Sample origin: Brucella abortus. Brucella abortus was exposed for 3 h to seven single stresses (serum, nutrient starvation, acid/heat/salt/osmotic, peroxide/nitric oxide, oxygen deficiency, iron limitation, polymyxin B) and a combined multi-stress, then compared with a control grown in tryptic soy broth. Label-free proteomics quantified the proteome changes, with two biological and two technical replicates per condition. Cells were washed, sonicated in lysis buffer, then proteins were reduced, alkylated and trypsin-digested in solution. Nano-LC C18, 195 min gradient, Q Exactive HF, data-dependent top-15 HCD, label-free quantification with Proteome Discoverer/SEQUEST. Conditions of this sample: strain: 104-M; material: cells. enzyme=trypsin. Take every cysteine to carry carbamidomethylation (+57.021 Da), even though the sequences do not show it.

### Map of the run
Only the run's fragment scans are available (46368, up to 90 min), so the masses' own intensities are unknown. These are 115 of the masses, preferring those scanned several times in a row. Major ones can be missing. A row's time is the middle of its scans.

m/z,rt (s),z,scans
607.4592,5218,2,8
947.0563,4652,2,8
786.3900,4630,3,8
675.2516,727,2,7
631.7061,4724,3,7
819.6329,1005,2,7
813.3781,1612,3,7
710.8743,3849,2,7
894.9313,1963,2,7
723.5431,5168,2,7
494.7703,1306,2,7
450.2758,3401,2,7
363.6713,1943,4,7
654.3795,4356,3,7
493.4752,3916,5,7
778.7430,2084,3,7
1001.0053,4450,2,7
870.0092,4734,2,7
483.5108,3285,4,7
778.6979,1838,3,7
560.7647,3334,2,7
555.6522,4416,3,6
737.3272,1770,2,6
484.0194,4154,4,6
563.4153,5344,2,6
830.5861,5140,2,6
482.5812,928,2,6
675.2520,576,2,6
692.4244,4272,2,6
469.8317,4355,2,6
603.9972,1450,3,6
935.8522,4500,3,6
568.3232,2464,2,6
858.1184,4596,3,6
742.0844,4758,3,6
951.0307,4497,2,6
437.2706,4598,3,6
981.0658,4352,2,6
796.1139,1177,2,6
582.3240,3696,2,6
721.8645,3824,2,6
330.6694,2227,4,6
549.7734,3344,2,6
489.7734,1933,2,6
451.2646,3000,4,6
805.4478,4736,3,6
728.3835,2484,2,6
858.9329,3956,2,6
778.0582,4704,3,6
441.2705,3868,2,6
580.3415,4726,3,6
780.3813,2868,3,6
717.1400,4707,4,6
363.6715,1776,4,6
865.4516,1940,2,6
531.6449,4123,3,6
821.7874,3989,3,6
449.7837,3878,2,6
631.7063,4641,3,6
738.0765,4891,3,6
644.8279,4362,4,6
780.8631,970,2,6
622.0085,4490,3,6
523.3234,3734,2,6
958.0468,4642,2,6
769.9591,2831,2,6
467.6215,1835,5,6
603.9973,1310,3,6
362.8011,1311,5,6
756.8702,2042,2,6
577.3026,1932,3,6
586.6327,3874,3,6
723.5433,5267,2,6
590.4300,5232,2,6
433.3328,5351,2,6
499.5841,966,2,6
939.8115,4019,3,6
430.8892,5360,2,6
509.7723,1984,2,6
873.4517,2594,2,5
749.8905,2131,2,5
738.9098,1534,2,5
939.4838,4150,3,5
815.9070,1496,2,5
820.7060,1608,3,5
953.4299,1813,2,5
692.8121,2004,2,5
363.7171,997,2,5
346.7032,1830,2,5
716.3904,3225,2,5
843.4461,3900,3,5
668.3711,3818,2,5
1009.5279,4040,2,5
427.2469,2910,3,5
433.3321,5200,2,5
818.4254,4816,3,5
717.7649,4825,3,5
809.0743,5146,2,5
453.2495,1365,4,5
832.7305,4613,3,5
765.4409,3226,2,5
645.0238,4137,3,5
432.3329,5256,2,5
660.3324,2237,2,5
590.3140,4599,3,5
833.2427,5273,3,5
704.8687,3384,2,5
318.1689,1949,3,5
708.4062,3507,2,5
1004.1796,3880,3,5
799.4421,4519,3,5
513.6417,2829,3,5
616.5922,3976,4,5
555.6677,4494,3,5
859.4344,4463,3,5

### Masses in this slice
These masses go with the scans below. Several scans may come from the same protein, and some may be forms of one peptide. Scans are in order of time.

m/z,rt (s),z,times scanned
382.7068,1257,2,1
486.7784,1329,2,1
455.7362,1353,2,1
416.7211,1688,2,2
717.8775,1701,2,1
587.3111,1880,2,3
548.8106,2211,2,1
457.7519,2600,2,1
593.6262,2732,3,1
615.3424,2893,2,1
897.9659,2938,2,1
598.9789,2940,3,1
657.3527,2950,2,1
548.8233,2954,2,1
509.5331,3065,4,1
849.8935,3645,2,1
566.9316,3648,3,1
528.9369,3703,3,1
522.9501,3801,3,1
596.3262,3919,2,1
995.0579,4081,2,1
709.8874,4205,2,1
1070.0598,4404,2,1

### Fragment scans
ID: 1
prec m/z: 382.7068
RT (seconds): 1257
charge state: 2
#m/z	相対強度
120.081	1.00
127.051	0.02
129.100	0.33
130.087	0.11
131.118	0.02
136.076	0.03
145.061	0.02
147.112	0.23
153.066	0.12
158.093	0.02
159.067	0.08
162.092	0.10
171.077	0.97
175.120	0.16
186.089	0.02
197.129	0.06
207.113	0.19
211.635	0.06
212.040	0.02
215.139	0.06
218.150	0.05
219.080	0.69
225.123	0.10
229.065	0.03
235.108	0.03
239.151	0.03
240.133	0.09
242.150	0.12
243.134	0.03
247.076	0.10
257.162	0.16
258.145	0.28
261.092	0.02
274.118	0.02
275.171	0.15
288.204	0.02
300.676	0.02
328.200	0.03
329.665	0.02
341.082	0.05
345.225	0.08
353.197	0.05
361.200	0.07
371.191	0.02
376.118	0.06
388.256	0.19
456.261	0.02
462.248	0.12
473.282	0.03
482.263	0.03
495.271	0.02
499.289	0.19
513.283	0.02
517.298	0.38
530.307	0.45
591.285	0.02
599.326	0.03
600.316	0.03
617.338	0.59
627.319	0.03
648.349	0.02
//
Interpreted peaks:
y1+ +R: 175.12
y2+ +L: 288.20
y3+ +G: 345.23
y4+ +Q: 473.28
y5+ +G: 530.31
y6+ +S: 617.34
b2+ +FS: 235.11
y1-NH3+: 158.09
y3-NH3+: 328.20
y4-NH3+: 456.26
y5-NH3+: 513.28
y6-H2O+: 599.33
y6-NH3+: 600.32
b3-H2O+: 274.12
a2+: 207.11
imm F: 120.08
Leading candidate: FSGQGLR
Match probability: 99%
Source protein: ABC transporter, periplasmic substrate-binding protein (BruAb1_1026, Q57DA8)

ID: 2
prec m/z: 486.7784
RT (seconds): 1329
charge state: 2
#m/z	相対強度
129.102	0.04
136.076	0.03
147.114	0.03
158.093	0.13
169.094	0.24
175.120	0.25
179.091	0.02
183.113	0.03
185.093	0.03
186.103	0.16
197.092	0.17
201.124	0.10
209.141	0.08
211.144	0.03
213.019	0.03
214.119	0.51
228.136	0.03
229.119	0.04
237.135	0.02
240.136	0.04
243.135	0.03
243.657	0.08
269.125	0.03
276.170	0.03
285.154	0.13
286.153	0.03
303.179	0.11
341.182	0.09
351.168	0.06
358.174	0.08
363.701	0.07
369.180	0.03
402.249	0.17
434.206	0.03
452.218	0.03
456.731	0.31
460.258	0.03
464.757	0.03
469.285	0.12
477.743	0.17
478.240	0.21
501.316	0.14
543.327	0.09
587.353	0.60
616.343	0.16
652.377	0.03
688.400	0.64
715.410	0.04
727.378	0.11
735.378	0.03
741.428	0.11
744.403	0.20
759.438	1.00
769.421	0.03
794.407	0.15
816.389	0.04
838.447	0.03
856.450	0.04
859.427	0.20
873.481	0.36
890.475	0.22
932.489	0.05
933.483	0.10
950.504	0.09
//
Interpreted peaks:
y1+ +R: 175.12
y2+ +T: 276.17
y4++ +PI: 243.66
y5+ +T: 587.35
y6+ +T: 688.40
y7+ +A: 759.44
y8+ +N: 873.48
b2+ +VN: 214.12
b3+ +A: 285.15
y1-NH3+: 158.09
y7-H2O+: 741.43
y8-NH3+: 856.45
b2-NH3+: 197.09
b4-NH3+: 369.18
internal PI: 211.14
Leading candidate: VNATTPITR
Match probability: 99%
Source protein: ABC transporter, periplasmic substrate-binding protein (BruAb1_1026, Q57DA8)
Looks chimeric with: LDQDVVQR/2 at m/z 486.76, with b2+ 229.12, y2+ 303.18, y3+ 402.25, y4+ 501.32, y5+ 616.34, y6+ 744.40, y7+ 859.43

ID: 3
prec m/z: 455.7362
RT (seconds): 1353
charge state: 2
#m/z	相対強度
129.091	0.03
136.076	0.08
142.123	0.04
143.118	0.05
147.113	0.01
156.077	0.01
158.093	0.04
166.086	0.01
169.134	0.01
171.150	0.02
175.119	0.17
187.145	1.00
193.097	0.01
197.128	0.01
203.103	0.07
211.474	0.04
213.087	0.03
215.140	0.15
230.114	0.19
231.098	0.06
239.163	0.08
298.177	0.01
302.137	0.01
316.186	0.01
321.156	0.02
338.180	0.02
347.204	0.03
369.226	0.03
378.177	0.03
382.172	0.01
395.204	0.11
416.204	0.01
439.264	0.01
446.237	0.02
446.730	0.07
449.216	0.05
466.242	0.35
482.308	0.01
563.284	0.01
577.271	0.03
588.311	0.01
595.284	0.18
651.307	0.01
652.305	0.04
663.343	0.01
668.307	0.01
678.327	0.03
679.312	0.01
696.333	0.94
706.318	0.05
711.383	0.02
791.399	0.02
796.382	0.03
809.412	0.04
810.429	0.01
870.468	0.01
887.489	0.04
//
Interpreted peaks:
y1+ +R: 175.12
y2+ +Y: 338.18
y3+ +G: 395.20
y4+ +A: 466.24
y5+ +E: 595.28
y6+ +T: 696.33
y7+ +L: 809.41
b2+ +TL: 215.14
b3+ +T: 316.19
y1-NH3+: 158.09
y2-NH3+: 321.16
y3-NH3+: 378.18
y4-NH3+: 449.22
y5-H2O+: 577.27
y6-H2O+: 678.33
y6-NH3+: 679.31
y7-H2O+: 791.40
b2-H2O+: 197.13
b3-H2O+: 298.18
a2+: 187.15
p-H2O++: 446.73
internal TE-CO: 203.10
internal TE-H2O: 213.09
internal TE: 231.10
internal TEA: 302.14
imm Y: 136.08
Leading candidate: TLTEAGYR
Match probability: 99%
Source protein: Hydrolase, alpha/beta hydrolase fold family (BruAb1_1266, Q57CN0)

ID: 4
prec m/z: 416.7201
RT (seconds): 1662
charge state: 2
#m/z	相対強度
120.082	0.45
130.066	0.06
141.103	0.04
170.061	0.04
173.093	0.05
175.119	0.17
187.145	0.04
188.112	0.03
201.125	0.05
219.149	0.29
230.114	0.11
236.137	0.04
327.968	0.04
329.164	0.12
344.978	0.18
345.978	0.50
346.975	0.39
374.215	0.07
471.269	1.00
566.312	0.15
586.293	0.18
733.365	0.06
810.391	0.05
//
Interpreted peaks:
y1+ +R: 175.12
y4+ +AAG: 374.22
y5+ +P: 471.27
y5++: 236.14
y6+ +D: 586.29
y7+ +F: 733.37
a2+: 219.15
imm F: 120.08
Leading candidate: VFDPAAGR
Match probability: 99%
Source protein: Beta-(1-->2)glucan export ATP-binding/permease protein NdvA (ndvA, P0C529)

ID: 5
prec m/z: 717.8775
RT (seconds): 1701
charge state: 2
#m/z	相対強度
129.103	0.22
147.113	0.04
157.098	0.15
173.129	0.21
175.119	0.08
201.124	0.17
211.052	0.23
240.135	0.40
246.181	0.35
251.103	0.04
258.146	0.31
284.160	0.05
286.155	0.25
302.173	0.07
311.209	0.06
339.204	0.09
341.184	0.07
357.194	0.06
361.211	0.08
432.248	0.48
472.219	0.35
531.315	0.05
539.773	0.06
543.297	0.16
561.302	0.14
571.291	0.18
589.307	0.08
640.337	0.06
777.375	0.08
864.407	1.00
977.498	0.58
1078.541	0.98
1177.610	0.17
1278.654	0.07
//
Interpreted peaks:
y1+ +R: 175.12
y4+ +EKE: 561.30
y6+ +TD: 777.38
y7+ +S: 864.41
y8+ +I: 977.50
y9+ +T: 1078.54
y9++: 539.77
y10+ +V: 1177.61
y10++: 589.31
y11+ +T: 1278.65
b2+ +GV: 157.10
b3+ +T: 258.15
y2-H2O+: 286.16
y4-H2O+: 543.30
b3-H2O+: 240.14
b4-H2O+: 339.20
a2+: 129.10
internal VT-CO: 173.13
internal VT: 201.12
internal TVT-H2O: 284.16
internal TVT: 302.17
Leading candidate: GVTVTISTDEKER
Match probability: 99%
Source protein: Metal-binding protein (BruAb1_0790, Q57DX6)

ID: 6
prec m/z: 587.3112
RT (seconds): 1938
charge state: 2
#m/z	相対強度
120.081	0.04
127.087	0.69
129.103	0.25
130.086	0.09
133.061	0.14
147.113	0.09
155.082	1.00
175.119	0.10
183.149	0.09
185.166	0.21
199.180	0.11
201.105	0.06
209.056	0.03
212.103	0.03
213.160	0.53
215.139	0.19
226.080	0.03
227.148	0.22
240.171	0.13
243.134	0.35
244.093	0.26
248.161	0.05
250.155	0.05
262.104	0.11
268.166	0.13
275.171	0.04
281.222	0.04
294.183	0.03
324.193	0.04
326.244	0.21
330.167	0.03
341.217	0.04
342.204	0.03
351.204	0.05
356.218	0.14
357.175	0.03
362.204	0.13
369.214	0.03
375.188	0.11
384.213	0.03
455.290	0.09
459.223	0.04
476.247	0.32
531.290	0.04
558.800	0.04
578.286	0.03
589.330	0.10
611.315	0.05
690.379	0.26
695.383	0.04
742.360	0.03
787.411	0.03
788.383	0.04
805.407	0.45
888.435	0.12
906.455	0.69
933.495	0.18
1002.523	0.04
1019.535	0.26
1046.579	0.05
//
Interpreted peaks:
y1+ +K: 147.11
y2+ +T: 248.16
y3+ +N: 362.20
y4+ +N: 476.25
y5+ +I: 589.33
y6+ +T: 690.38
y7+ +D: 805.41
y8+ +T: 906.46
y9+ +L: 1019.54
y10++ +P: 558.80
b2+ +GP: 155.08
b3+ +L: 268.17
b4+ +T: 369.21
y1-H2O+: 129.10
y1-NH3+: 130.09
y4-NH3+: 459.22
y7-NH3+: 788.38
b3-H2O+: 250.16
b4-H2O+: 351.20
a2+: 127.09
a3+: 240.17
a4+: 341.22
internal LT: 215.14
internal LTD: 330.17
Leading candidate: GPLTDTINNTK
Match probability: 99%
Source protein: ABC transporter, periplasmic substrate-binding protein (BruAb1_1026, Q57DA8)

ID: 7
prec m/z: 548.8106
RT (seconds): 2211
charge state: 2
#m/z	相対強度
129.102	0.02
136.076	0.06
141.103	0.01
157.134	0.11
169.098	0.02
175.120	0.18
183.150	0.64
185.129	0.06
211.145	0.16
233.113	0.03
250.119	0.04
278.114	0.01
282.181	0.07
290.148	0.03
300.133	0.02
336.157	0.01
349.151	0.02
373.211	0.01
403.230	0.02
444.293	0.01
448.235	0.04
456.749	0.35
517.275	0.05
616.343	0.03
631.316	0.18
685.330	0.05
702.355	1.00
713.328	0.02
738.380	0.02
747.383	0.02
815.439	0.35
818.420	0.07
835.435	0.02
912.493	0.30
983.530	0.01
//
Interpreted peaks:
y1+ +R: 175.12
y2+ +D: 290.15
y3+ +L: 403.23
y4+ +N: 517.28
y5+ +N: 631.32
y6+ +A: 702.36
y7+ +I: 815.44
y8+ +P: 912.49
y8++: 456.75
y9+ +A: 983.53
b2+ +LA: 185.13
b3+ +P: 282.18
y6-NH3+: 685.33
y8-NH3++: 448.24
a2+: 157.13
internal AP-CO: 141.10
internal AP: 169.10
internal PI-CO: 183.15
internal PI: 211.15
internal ANN: 300.13
Leading candidate: LAPIANNLDR
Match probability: 99%
Source protein: ABC transporter, periplasmic substrate-binding protein (BruAb1_1026, Q57DA8)
Looks chimeric with: NYAMGDVVAR/2 at m/z 548.27, with b2+ 278.11, b3+ 349.15, y4+ 444.29, y6+ 616.34, y7+ 747.38, y8+ 818.42

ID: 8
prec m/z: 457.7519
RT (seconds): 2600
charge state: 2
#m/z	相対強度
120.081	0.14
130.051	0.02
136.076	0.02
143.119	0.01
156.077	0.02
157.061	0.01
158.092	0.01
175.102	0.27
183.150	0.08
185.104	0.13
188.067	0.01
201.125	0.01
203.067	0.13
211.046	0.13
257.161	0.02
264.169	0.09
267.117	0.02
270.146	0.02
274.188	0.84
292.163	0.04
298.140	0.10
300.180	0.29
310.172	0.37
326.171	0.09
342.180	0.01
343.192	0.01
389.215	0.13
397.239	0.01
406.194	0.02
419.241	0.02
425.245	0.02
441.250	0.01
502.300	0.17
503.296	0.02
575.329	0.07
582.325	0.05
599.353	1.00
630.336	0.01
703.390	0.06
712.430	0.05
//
Interpreted peaks:
y2+ +VR: 274.19
y3+ +D: 389.22
y4+ +L: 502.30
y5+ +P: 599.35
y5++: 300.18
y6+ +L: 712.43
b2+ +DS: 203.07
y1-NH3+: 158.09
y2-NH3+: 257.16
y5-NH3+: 582.33
b3-H2O+: 298.14
internal SL: 201.13
internal PLD: 326.17
Leading candidate: DSLPLDVR
Match probability: 99%
Source protein: ABC transporter, periplasmic substrate-binding protein (BruAb1_1026, Q57DA8)

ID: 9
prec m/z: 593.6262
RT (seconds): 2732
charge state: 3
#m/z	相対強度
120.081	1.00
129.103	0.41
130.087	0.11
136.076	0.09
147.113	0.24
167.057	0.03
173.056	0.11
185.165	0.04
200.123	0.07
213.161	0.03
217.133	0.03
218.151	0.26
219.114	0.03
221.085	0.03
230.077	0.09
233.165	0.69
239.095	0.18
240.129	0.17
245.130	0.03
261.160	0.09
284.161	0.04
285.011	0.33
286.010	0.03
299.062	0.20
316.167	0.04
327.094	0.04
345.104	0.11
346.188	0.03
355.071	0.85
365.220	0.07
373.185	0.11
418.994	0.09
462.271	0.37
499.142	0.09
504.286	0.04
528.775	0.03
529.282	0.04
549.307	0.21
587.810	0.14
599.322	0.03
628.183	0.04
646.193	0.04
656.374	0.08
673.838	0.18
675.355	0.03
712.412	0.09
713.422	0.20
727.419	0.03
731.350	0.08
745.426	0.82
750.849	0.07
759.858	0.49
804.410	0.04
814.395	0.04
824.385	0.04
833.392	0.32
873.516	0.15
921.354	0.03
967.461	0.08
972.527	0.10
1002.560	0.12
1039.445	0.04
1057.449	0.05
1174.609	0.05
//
Interpreted peaks:
y1+ +K: 147.11
y2+ +A: 218.15
y3+ +F: 365.22
y4+ +P: 462.27
y5+ +S: 549.31
y7+ +PV: 745.43
y8+ +K: 873.52
y9+ +E: 1002.56
y11+ +GD: 1174.61
y11++: 587.81
y13++ +GD: 673.84
y14++ +D: 731.35
y15++ +G: 759.86
y16++ +F: 833.39
b2+ +IF: 261.16
y1-H2O+: 129.10
y1-NH3+: 130.09
y7-H2O+: 727.42
y15-H2O++: 750.85
y16-H2O++: 824.39
a2+: 233.17
internal GD: 173.06
internal PF-CO: 217.13
internal FA: 219.11
internal GDG: 230.08
internal PF: 245.13
internal PVS: 284.16
internal PFA: 316.17
internal GDGD: 345.10
internal PVSPFA: 599.32
imm F: 120.08
Leading candidate: IFGDGDGDEKPVSPFAK
Match probability: 99%
Source protein: Metal-binding protein (BruAb1_0790, Q57DX6)

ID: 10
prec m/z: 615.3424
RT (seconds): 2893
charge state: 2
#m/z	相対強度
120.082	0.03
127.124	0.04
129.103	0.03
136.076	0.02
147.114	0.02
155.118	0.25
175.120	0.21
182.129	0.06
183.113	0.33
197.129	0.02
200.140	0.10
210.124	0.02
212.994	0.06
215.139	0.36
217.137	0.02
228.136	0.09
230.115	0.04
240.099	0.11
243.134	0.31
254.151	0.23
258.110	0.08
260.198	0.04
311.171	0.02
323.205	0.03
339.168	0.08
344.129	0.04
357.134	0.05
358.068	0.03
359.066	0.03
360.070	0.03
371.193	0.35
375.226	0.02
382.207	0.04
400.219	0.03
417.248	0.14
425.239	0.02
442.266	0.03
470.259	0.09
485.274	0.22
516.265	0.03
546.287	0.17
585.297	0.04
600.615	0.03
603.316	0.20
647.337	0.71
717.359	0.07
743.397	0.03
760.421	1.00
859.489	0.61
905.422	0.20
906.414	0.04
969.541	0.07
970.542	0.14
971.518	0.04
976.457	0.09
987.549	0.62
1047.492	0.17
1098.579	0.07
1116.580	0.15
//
Interpreted peaks:
y1+ +R: 175.12
y3+ +LE: 417.25
y4+ +E: 546.29
y5+ +T: 647.34
y6+ +I: 760.42
y7+ +V: 859.49
y8+ +Q: 987.55
b2+ +IE: 243.13
b3+ +Q: 371.19
b4+ +V: 470.26
y3-NH3+: 400.22
y6-NH3+: 743.40
y8-H2O+: 969.54
y8-H2O++: 485.27
y9-H2O+: 1098.58
a2+: 215.14
a4+: 442.27
internal QV-CO: 200.14
internal QV: 228.14
internal EQ-CO: 230.12
internal EQ-H2O: 240.10
internal EQ: 258.11
Leading candidate: IEQVITELER
Match probability: 99%
Source protein: ABC transporter, periplasmic substrate-binding protein (BruAb1_1026, Q57DA8)

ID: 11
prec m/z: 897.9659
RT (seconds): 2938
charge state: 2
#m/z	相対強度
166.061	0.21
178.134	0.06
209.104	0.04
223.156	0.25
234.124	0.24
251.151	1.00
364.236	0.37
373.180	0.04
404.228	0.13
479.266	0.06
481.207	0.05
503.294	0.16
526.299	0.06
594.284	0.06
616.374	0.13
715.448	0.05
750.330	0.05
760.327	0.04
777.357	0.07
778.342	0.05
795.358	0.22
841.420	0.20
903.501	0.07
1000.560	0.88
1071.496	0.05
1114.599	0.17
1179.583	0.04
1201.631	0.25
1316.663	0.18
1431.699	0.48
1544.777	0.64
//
Interpreted peaks:
y3+ +QTR: 404.23
y4+ +V: 503.29
y5+ +I: 616.37
y6+ +V: 715.45
y8+ +GM: 903.50
y9+ +P: 1000.56
y10+ +N: 1114.60
y11+ +S: 1201.63
y12+ +D: 1316.66
y13+ +D: 1431.70
y14+ +L: 1544.78
y15++ +H: 841.42
b2+ +LH: 251.15
b3+ +L: 364.24
b4+ +D: 479.27
b5+ +D: 594.28
b7+ +SN: 795.36
b7-H2O+: 777.36
b7-NH3+: 778.34
a2+: 223.16
internal HLDD: 481.21
Leading candidate: LHLDDSNPGMVIVQTR
Match probability: 99%
Source protein: ABC transporter, periplasmic substrate-binding protein (BruAb1_1026, Q57DA8)

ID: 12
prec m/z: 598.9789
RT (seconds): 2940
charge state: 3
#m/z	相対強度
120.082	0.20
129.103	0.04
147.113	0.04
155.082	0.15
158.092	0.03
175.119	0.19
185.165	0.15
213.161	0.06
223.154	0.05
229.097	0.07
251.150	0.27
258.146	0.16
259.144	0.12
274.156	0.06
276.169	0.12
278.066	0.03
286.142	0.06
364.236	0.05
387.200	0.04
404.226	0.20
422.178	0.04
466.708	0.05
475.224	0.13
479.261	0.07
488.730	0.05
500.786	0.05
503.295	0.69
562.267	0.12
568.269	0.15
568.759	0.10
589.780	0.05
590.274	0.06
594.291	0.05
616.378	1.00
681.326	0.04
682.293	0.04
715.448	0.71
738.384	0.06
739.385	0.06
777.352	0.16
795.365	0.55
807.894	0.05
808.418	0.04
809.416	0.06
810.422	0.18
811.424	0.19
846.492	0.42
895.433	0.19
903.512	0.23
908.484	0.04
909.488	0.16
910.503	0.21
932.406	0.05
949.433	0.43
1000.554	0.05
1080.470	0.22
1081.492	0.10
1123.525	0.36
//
The same neutral mass as scan 11, in a different charge state and at about the same time. Shared peaks include scan 11's b5+, b7+, y3+, y4+, y5+, y6+, y8+ and y9+.
Interpreted peaks:
y1+ +R: 175.12
y2+ +T: 276.17
y3+ +Q: 404.23
y4+ +V: 503.30
y5+ +I: 616.38
y6+ +V: 715.45
y7+ +M: 846.49
y8+ +G: 903.51
y9+ +P: 1000.55
y9++: 500.79
b2+ +LH: 251.15
b3+ +L: 364.24
b4+ +D: 479.26
b5+ +D: 594.29
b6+ +S: 681.33
b7+ +N: 795.37
b9+ +PG: 949.43
b9++: 475.22
b10+ +M: 1080.47
b11++ +V: 590.27
y1-NH3+: 158.09
y2-NH3+: 259.14
y3-NH3+: 387.20
b7-H2O+: 777.35
b9-NH3+: 932.41
b9-NH3++: 466.71
a2+: 223.15
internal PG: 155.08
internal VI-CO: 185.17
internal VI: 213.16
Leading candidate: LHLDDSNPGMVIVQTR
Match probability: 99%
Source protein: ABC transporter, periplasmic substrate-binding protein (BruAb1_1026, Q57DA8)

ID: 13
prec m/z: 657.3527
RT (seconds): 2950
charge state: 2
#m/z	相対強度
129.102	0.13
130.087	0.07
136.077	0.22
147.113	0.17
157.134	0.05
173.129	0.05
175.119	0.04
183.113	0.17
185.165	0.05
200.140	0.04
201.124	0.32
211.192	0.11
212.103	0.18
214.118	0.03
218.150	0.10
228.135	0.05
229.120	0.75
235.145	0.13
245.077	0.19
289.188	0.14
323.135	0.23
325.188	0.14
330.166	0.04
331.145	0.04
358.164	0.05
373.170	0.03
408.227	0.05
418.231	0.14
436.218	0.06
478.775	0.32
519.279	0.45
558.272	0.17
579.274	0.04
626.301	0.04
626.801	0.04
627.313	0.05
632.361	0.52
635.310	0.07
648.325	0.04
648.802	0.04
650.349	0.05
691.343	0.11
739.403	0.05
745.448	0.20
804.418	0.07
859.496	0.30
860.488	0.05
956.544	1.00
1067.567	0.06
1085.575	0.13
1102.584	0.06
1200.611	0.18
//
Interpreted peaks:
y1+ +K: 147.11
y2+ +A: 218.15
y3+ +A: 289.19
y4+ +E: 418.23
y5+ +T: 519.28
y6+ +L: 632.36
y7+ +L: 745.45
y8+ +N: 859.50
y9+ +P: 956.54
y9++: 478.78
y10+ +E: 1085.58
y11+ +D: 1200.61
b2+ +LD: 229.12
b3+ +E: 358.16
y1-H2O+: 129.10
y1-NH3+: 130.09
y2-H2O+: 200.14
y10-H2O+: 1067.57
a2+: 201.12
a3+: 330.17
internal PN: 212.10
internal NL: 228.14
internal DE: 245.08
internal PNL: 325.19
internal TEAA: 373.17
Leading candidate: LDEPNLLTEAAK
Match probability: 99%
Source protein: ABC transporter, periplasmic substrate-binding protein (BruAb1_1026, Q57DA8)

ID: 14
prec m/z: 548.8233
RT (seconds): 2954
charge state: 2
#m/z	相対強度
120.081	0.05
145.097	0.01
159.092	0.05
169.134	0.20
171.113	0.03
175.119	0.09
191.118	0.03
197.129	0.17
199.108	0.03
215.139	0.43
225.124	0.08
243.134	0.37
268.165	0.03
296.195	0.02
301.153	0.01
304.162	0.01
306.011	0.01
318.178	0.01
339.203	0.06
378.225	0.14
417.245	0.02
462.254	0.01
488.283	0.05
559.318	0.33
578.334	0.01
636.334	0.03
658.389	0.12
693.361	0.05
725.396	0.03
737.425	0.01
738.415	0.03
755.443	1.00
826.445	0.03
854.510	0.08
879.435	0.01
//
Interpreted peaks:
y1+ +R: 175.12
y2+ +E: 304.16
y3+ +I: 417.25
y4+ +A: 488.28
y5+ +A: 559.32
y6+ +V: 658.39
y7+ +P: 755.44
y7++: 378.23
y8+ +V: 854.51
b2+ +EL: 243.13
y7-H2O+: 737.43
y7-NH3+: 738.42
b2-H2O+: 225.12
a2+: 215.14
internal VP-CO: 169.13
internal VA: 171.11
internal VP: 197.13
internal PVA: 268.17
internal VPV: 296.20
internal PVAA: 339.20
Leading candidate: ELVPVAAIER
Match probability: 99%
Source protein: Hydrolase, alpha/beta hydrolase fold family (BruAb1_1266, Q57CN0)

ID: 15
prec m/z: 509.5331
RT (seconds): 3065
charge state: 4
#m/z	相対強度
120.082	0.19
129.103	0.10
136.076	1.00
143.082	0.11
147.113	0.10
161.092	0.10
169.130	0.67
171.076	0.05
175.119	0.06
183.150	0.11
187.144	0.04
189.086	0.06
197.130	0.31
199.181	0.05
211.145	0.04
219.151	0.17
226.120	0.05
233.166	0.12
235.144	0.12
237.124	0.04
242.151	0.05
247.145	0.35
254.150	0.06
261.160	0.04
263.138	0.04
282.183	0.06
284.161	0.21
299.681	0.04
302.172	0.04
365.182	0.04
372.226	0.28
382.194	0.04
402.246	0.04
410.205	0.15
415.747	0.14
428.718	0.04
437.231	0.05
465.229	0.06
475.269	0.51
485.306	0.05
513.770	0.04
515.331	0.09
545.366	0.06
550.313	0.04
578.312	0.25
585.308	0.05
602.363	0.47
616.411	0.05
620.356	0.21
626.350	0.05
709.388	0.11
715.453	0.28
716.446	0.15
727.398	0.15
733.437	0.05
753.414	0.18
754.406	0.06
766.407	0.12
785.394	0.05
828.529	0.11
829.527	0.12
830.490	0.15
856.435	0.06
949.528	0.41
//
Interpreted peaks:
y1+ +K: 147.11
y3+ +PQ: 372.23
y4+ +L: 485.31
y6+ +MH: 753.41
y8+ +PV: 949.53
y8++: 475.27
b6+: 626.35
b7+ +T: 727.40
y1-H2O+: 129.10
b7-H2O+: 709.39
a2+: 189.09
internal PAL: 282.18
internal MHL: 382.19
internal PVMH: 465.23
internal PVMHL: 578.31
imm Y: 136.08
Leading candidate: TDKPALTYPVPVMHLPQK
Match probability: 90%
Source protein: Metal-binding protein (BruAb1_0790, Q57DX6)

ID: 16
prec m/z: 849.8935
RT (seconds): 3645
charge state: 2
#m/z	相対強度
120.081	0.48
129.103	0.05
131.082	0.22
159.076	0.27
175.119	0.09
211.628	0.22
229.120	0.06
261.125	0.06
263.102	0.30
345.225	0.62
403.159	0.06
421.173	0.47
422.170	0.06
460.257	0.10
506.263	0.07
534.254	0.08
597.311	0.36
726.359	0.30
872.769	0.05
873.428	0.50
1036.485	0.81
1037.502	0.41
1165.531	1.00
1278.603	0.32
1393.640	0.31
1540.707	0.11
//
Interpreted peaks:
y1+ +R: 175.12
y3+ +GL: 345.23
y4+ +D: 460.26
y5+ +H: 597.31
y6+ +E: 726.36
y7+ +F: 873.43
y8+ +Y: 1036.49
y9+ +E: 1165.53
y10+ +I: 1278.60
y11+ +D: 1393.64
y12+ +F: 1540.71
b2+ +SA: 159.08
b4+ +FD: 421.17
b5+ +I: 534.25
b4-H2O+: 403.16
a2+: 131.08
a5+: 506.26
internal DI: 229.12
internal FD: 263.10
imm F: 120.08
Leading candidate: SAFDIEYFEHDGLR
Match probability: 99%
Source protein: Hydrolase, alpha/beta hydrolase fold family (BruAb1_1266, Q57CN0)

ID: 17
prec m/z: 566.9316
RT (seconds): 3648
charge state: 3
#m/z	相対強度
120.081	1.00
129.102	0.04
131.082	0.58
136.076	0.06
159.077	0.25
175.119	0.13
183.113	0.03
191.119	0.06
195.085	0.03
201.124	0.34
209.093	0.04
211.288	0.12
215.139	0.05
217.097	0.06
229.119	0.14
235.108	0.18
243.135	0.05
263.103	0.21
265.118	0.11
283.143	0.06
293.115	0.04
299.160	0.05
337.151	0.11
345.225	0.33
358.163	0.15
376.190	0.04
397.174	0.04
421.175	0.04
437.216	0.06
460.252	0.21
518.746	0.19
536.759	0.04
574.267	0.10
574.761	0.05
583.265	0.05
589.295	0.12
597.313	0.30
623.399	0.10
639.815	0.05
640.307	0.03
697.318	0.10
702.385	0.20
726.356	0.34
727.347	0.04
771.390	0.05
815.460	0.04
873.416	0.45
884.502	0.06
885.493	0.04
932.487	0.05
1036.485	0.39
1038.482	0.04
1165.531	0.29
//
The same neutral mass as scan 16, at another charge and at about the same time. Shared peaks include scan 16's y1+, y3+, y4+, y5+, y6+, y7+, y8+ and y9+.
Interpreted peaks:
y1+ +R: 175.12
y3+ +GL: 345.23
y4+ +D: 460.25
y5+ +H: 597.31
y5++: 299.16
y6+ +E: 726.36
y7+ +F: 873.42
y7++: 437.22
y8+ +Y: 1036.49
y8++: 518.75
y9+ +E: 1165.53
y9++: 583.27
y10++ +I: 639.82
y11++ +D: 697.32
b2+ +SA: 159.08
b4+ +FD: 421.18
y9-H2O++: 574.27
y9-NH3++: 574.76
a2+: 131.08
internal DI-CO: 201.12
internal IE-CO: 215.14
internal DI: 229.12
internal FD-CO: 235.11
internal IE: 243.14
internal FD: 263.10
internal EY-CO: 265.12
internal EY: 293.12
internal DIE: 358.16
internal FDI: 376.19
imm F: 120.08
imm Y: 136.08
Leading candidate: SAFDIEYFEHDGLR
Match probability: 99%
Source protein: Hydrolase, alpha/beta hydrolase fold family (BruAb1_1266, Q57CN0)

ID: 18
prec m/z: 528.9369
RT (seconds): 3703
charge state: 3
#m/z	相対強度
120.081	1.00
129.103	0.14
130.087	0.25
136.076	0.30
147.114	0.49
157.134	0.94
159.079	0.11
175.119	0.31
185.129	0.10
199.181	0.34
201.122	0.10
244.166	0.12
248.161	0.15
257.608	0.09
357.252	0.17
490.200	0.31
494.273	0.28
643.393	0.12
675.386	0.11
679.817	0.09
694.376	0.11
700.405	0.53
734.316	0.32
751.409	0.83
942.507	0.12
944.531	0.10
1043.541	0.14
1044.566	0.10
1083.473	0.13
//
Interpreted peaks: none made
Leading candidate: no confident match

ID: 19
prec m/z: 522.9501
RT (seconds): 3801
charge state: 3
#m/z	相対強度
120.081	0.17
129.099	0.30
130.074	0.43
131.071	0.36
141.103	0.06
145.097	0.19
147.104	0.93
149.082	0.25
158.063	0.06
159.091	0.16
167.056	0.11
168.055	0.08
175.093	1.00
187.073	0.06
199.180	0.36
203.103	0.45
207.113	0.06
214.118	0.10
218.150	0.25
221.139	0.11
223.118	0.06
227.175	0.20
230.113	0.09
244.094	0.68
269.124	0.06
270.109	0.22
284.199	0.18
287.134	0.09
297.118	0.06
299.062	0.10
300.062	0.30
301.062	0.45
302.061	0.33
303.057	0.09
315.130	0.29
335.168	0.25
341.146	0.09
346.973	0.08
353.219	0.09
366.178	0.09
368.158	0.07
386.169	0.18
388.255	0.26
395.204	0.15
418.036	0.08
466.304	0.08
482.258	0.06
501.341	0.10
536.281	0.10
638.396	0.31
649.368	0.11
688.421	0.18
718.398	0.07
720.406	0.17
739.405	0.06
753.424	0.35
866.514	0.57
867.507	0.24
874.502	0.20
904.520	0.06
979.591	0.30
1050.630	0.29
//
Interpreted peaks:
y2+ +AK: 218.15
y4+ +GI: 388.26
y5+ +L: 501.34
y6+ +H: 638.40
y7+ +D: 753.42
y8+ +L: 866.51
y9+ +L: 979.59
y10+ +A: 1050.63
y15++: 718.40
a2+: 175.09
internal AAA: 214.12
internal AGD: 244.09
internal LGI: 284.20
internal AGDA: 315.13
internal LDH: 366.18
Leading candidate: MAGDAAALLDHLGIAK
Match probability: 99%
Source protein: Hydrolase, alpha/beta hydrolase fold family (BruAb1_1266, Q57CN0)

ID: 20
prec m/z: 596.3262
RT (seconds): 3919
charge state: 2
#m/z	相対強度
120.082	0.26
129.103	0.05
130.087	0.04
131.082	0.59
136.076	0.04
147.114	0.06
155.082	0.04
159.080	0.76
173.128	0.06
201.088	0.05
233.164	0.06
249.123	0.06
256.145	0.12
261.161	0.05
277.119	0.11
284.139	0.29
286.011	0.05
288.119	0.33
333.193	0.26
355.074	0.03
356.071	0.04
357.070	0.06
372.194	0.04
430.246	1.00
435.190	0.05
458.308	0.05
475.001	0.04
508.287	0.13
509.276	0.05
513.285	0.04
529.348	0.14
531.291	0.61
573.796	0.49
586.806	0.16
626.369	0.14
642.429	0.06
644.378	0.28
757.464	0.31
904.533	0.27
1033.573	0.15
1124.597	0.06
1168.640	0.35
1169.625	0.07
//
Interpreted peaks:
y1+ +K: 147.11
y2+ +W: 333.19
y3+ +P: 430.25
y4+ +T: 531.29
y5+ +L: 644.38
y6+ +L: 757.46
y7+ +F: 904.53
y8+ +E: 1033.57
b3+ +SAE: 288.12
b4+ +F: 435.19
y1-H2O+: 129.10
y1-NH3+: 130.09
y4-H2O+: 513.29
y5-H2O+: 626.37
y8-H2O++: 508.29
a2+: 131.08
internal AE: 201.09
internal FL-CO: 233.16
internal EF-CO: 249.12
internal PW-CO: 256.15
internal FL: 261.16
internal EF: 277.12
internal PW: 284.14
imm F: 120.08
Leading candidate: SAEFLLTPWK
Match probability: 99%
Source protein: Metal-binding protein (BruAb1_0790, Q57DX6)

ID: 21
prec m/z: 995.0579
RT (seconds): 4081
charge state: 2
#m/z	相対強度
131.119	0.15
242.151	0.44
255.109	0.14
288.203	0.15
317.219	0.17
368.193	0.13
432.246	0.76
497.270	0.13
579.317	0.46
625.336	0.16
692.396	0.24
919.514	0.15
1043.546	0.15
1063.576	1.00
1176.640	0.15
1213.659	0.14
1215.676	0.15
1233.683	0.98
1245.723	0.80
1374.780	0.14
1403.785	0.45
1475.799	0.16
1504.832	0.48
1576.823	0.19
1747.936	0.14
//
Interpreted peaks:
y3+ +GIK: 317.22
y4+ +N(+0.98): 432.25
y5+ +F: 579.32
y6+ +L: 692.40
y8+ +QV: 919.51
y10+ +GS: 1063.58
y11+ +I: 1176.64
y12+ +G: 1233.68
y14+ +GL: 1403.79
y15+ +T: 1504.83
y18+ +GSV: 1747.94
b2+ +IQ: 242.15
y12-H2O+: 1215.68
b4-H2O+: 368.19
b7-H2O+: 625.34
Leading candidate: IQGSVTGLGIGSQVLFN(+0.98)GIK
Match probability: 99%
Source protein: ABC transporter, periplasmic substrate-binding protein (BruAb1_1026, Q57DA8)

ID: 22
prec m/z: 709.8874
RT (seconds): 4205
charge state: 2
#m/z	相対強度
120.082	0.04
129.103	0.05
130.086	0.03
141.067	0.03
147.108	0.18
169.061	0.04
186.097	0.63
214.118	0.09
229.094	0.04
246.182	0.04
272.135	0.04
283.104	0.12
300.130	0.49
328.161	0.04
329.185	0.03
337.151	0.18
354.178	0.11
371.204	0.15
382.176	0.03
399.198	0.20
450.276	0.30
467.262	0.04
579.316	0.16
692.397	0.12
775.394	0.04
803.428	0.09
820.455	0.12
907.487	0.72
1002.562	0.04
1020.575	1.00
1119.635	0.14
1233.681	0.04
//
Interpreted peaks:
y2+ +VK: 246.18
y4+ +GF: 450.28
y5+ +E: 579.32
y6+ +L: 692.40
y7+ +Q: 820.46
y8+ +S: 907.49
y9+ +L: 1020.58
y10+ +V: 1119.64
y11+ +N: 1233.68
b3+ +ANN: 300.13
b4+ +V: 399.20
y1-H2O+: 129.10
y1-NH3+: 130.09
y7-NH3+: 803.43
y9-H2O+: 1002.56
b2-NH3+: 169.06
b3-NH3+: 283.10
b4-NH3+: 382.18
a3+: 272.14
a4+: 371.20
internal NV: 214.12
internal NN: 229.09
internal NNV: 328.16
imm F: 120.08
Leading candidate: ANNVLSQLEGFVK
Match probability: 99%
Source protein: ABC transporter, periplasmic substrate-binding protein (BruAb1_1026, Q57DA8)

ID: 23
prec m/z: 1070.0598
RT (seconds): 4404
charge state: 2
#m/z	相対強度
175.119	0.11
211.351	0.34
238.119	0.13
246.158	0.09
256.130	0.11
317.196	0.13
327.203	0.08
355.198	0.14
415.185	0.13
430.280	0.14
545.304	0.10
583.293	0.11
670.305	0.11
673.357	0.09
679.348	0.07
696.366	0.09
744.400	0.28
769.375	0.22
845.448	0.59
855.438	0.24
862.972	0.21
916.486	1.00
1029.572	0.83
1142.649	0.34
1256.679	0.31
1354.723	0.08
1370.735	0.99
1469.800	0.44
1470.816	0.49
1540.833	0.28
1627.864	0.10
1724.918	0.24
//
Interpreted peaks:
y1+ +R: 175.12
y2+ +A: 246.16
y3+ +A: 317.20
y4+ +I: 430.28
y5+ +D: 545.30
y6+ +Q: 673.36
y7+ +A: 744.40
y8+ +T: 845.45
y9+ +A: 916.49
y10+ +L: 1029.57
y11+ +L: 1142.65
y12+ +N: 1256.68
y13+ +N: 1370.74
y14+ +V: 1469.80
y15+ +A: 1540.83
y16+ +S: 1627.86
y17+ +P: 1724.92
y17++: 862.97
b4+: 415.19
b7+ +PSA: 670.31
b8+ +V: 769.38
internal PSA-H2O: 238.12
internal PSA: 256.13
internal PSAV: 355.20
y14+ iso1: 1470.82
Leading candidate: IDADPSAVNNLLATAQDIAAR
Match probability: 99%
Source protein: ABC transporter, periplasmic substrate-binding protein (BruAb1_1026, Q57DA8)

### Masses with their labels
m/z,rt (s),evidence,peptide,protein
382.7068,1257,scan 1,FSGQGLR,"ABC transporter, periplasmic substrate-binding protein (Q57DA8)"
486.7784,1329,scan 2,VNATTPITR,"ABC transporter, periplasmic substrate-binding protein (Q57DA8)"
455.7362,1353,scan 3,TLTEAGYR,"Hydrolase, alpha/beta hydrolase fold family (Q57CN0)"
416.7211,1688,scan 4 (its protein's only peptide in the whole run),VFDPAAGR,ndvA (rests on one peptide)
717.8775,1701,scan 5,GVTVTISTDEKER,Metal-binding protein (Q57DX6)
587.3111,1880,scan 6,GPLTDTINNTK,"ABC transporter, periplasmic substrate-binding protein (Q57DA8)"
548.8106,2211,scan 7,LAPIANNLDR,"ABC transporter, periplasmic substrate-binding protein (Q57DA8)"
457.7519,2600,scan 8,DSLPLDVR,"ABC transporter, periplasmic substrate-binding protein (Q57DA8)"
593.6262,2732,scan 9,IFGDGDGDEKPVSPFAK,Metal-binding protein (Q57DX6)
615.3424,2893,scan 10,IEQVITELER,"ABC transporter, periplasmic substrate-binding protein (Q57DA8)"
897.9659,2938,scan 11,LHLDDSNPGMVIVQTR,"ABC transporter, periplasmic substrate-binding protein (Q57DA8)"
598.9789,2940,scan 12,LHLDDSNPGMVIVQTR,"ABC transporter, periplasmic substrate-binding protein (Q57DA8)"
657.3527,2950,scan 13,LDEPNLLTEAAK,"ABC transporter, periplasmic substrate-binding protein (Q57DA8)"
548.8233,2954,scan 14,ELVPVAAIER,"Hydrolase, alpha/beta hydrolase fold family (Q57CN0)"
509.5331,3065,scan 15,TDKPALTYPVPVMHLPQK,Metal-binding protein (Q57DX6)
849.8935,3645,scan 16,SAFDIEYFEHDGLR,"Hydrolase, alpha/beta hydrolase fold family (Q57CN0)"
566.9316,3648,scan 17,SAFDIEYFEHDGLR,"Hydrolase, alpha/beta hydrolase fold family (Q57CN0)"
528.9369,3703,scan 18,unknown,-
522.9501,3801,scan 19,MAGDAAALLDHLGIAK,"Hydrolase, alpha/beta hydrolase fold family (Q57CN0)"
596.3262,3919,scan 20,SAEFLLTPWK,Metal-binding protein (Q57DX6)
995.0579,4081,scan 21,IQGSVTGLGIGSQVLFN(+0.98)GIK,"ABC transporter, periplasmic substrate-binding protein (Q57DA8)"
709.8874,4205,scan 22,ANNVLSQLEGFVK,"ABC transporter, periplasmic substrate-binding protein (Q57DA8)"
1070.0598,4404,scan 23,IDADPSAVNNLLATAQDIAAR,"ABC transporter, periplasmic substrate-binding protein (Q57DA8)"

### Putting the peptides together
- Scans 1, 2, 6, 7, 8, 10, 11, 12, 13, 21, 22 and 23: 11 peptides of ABC transporter, periplasmic substrate-binding protein (BruAb1_1026, Q57DA8). These scans cover residues 36-63, 70-94, 118-129, 136-169, 173-183, 268-284 and 300-309 of its 331 residues.
- Scans 3, 14, 16, 17 and 19: 4 peptides of Hydrolase, alpha/beta hydrolase fold family (BruAb1_1266, Q57CN0). These scans cover residues 2-15, 49-56, 82-97 and 186-195 of its 256 residues.
- Scans 5, 9, 15 and 20: 4 peptides of Metal-binding protein (BruAb1_0790, Q57DX6). These scans cover residues 2-32, 48-57 and 161-177 of its 185 residues.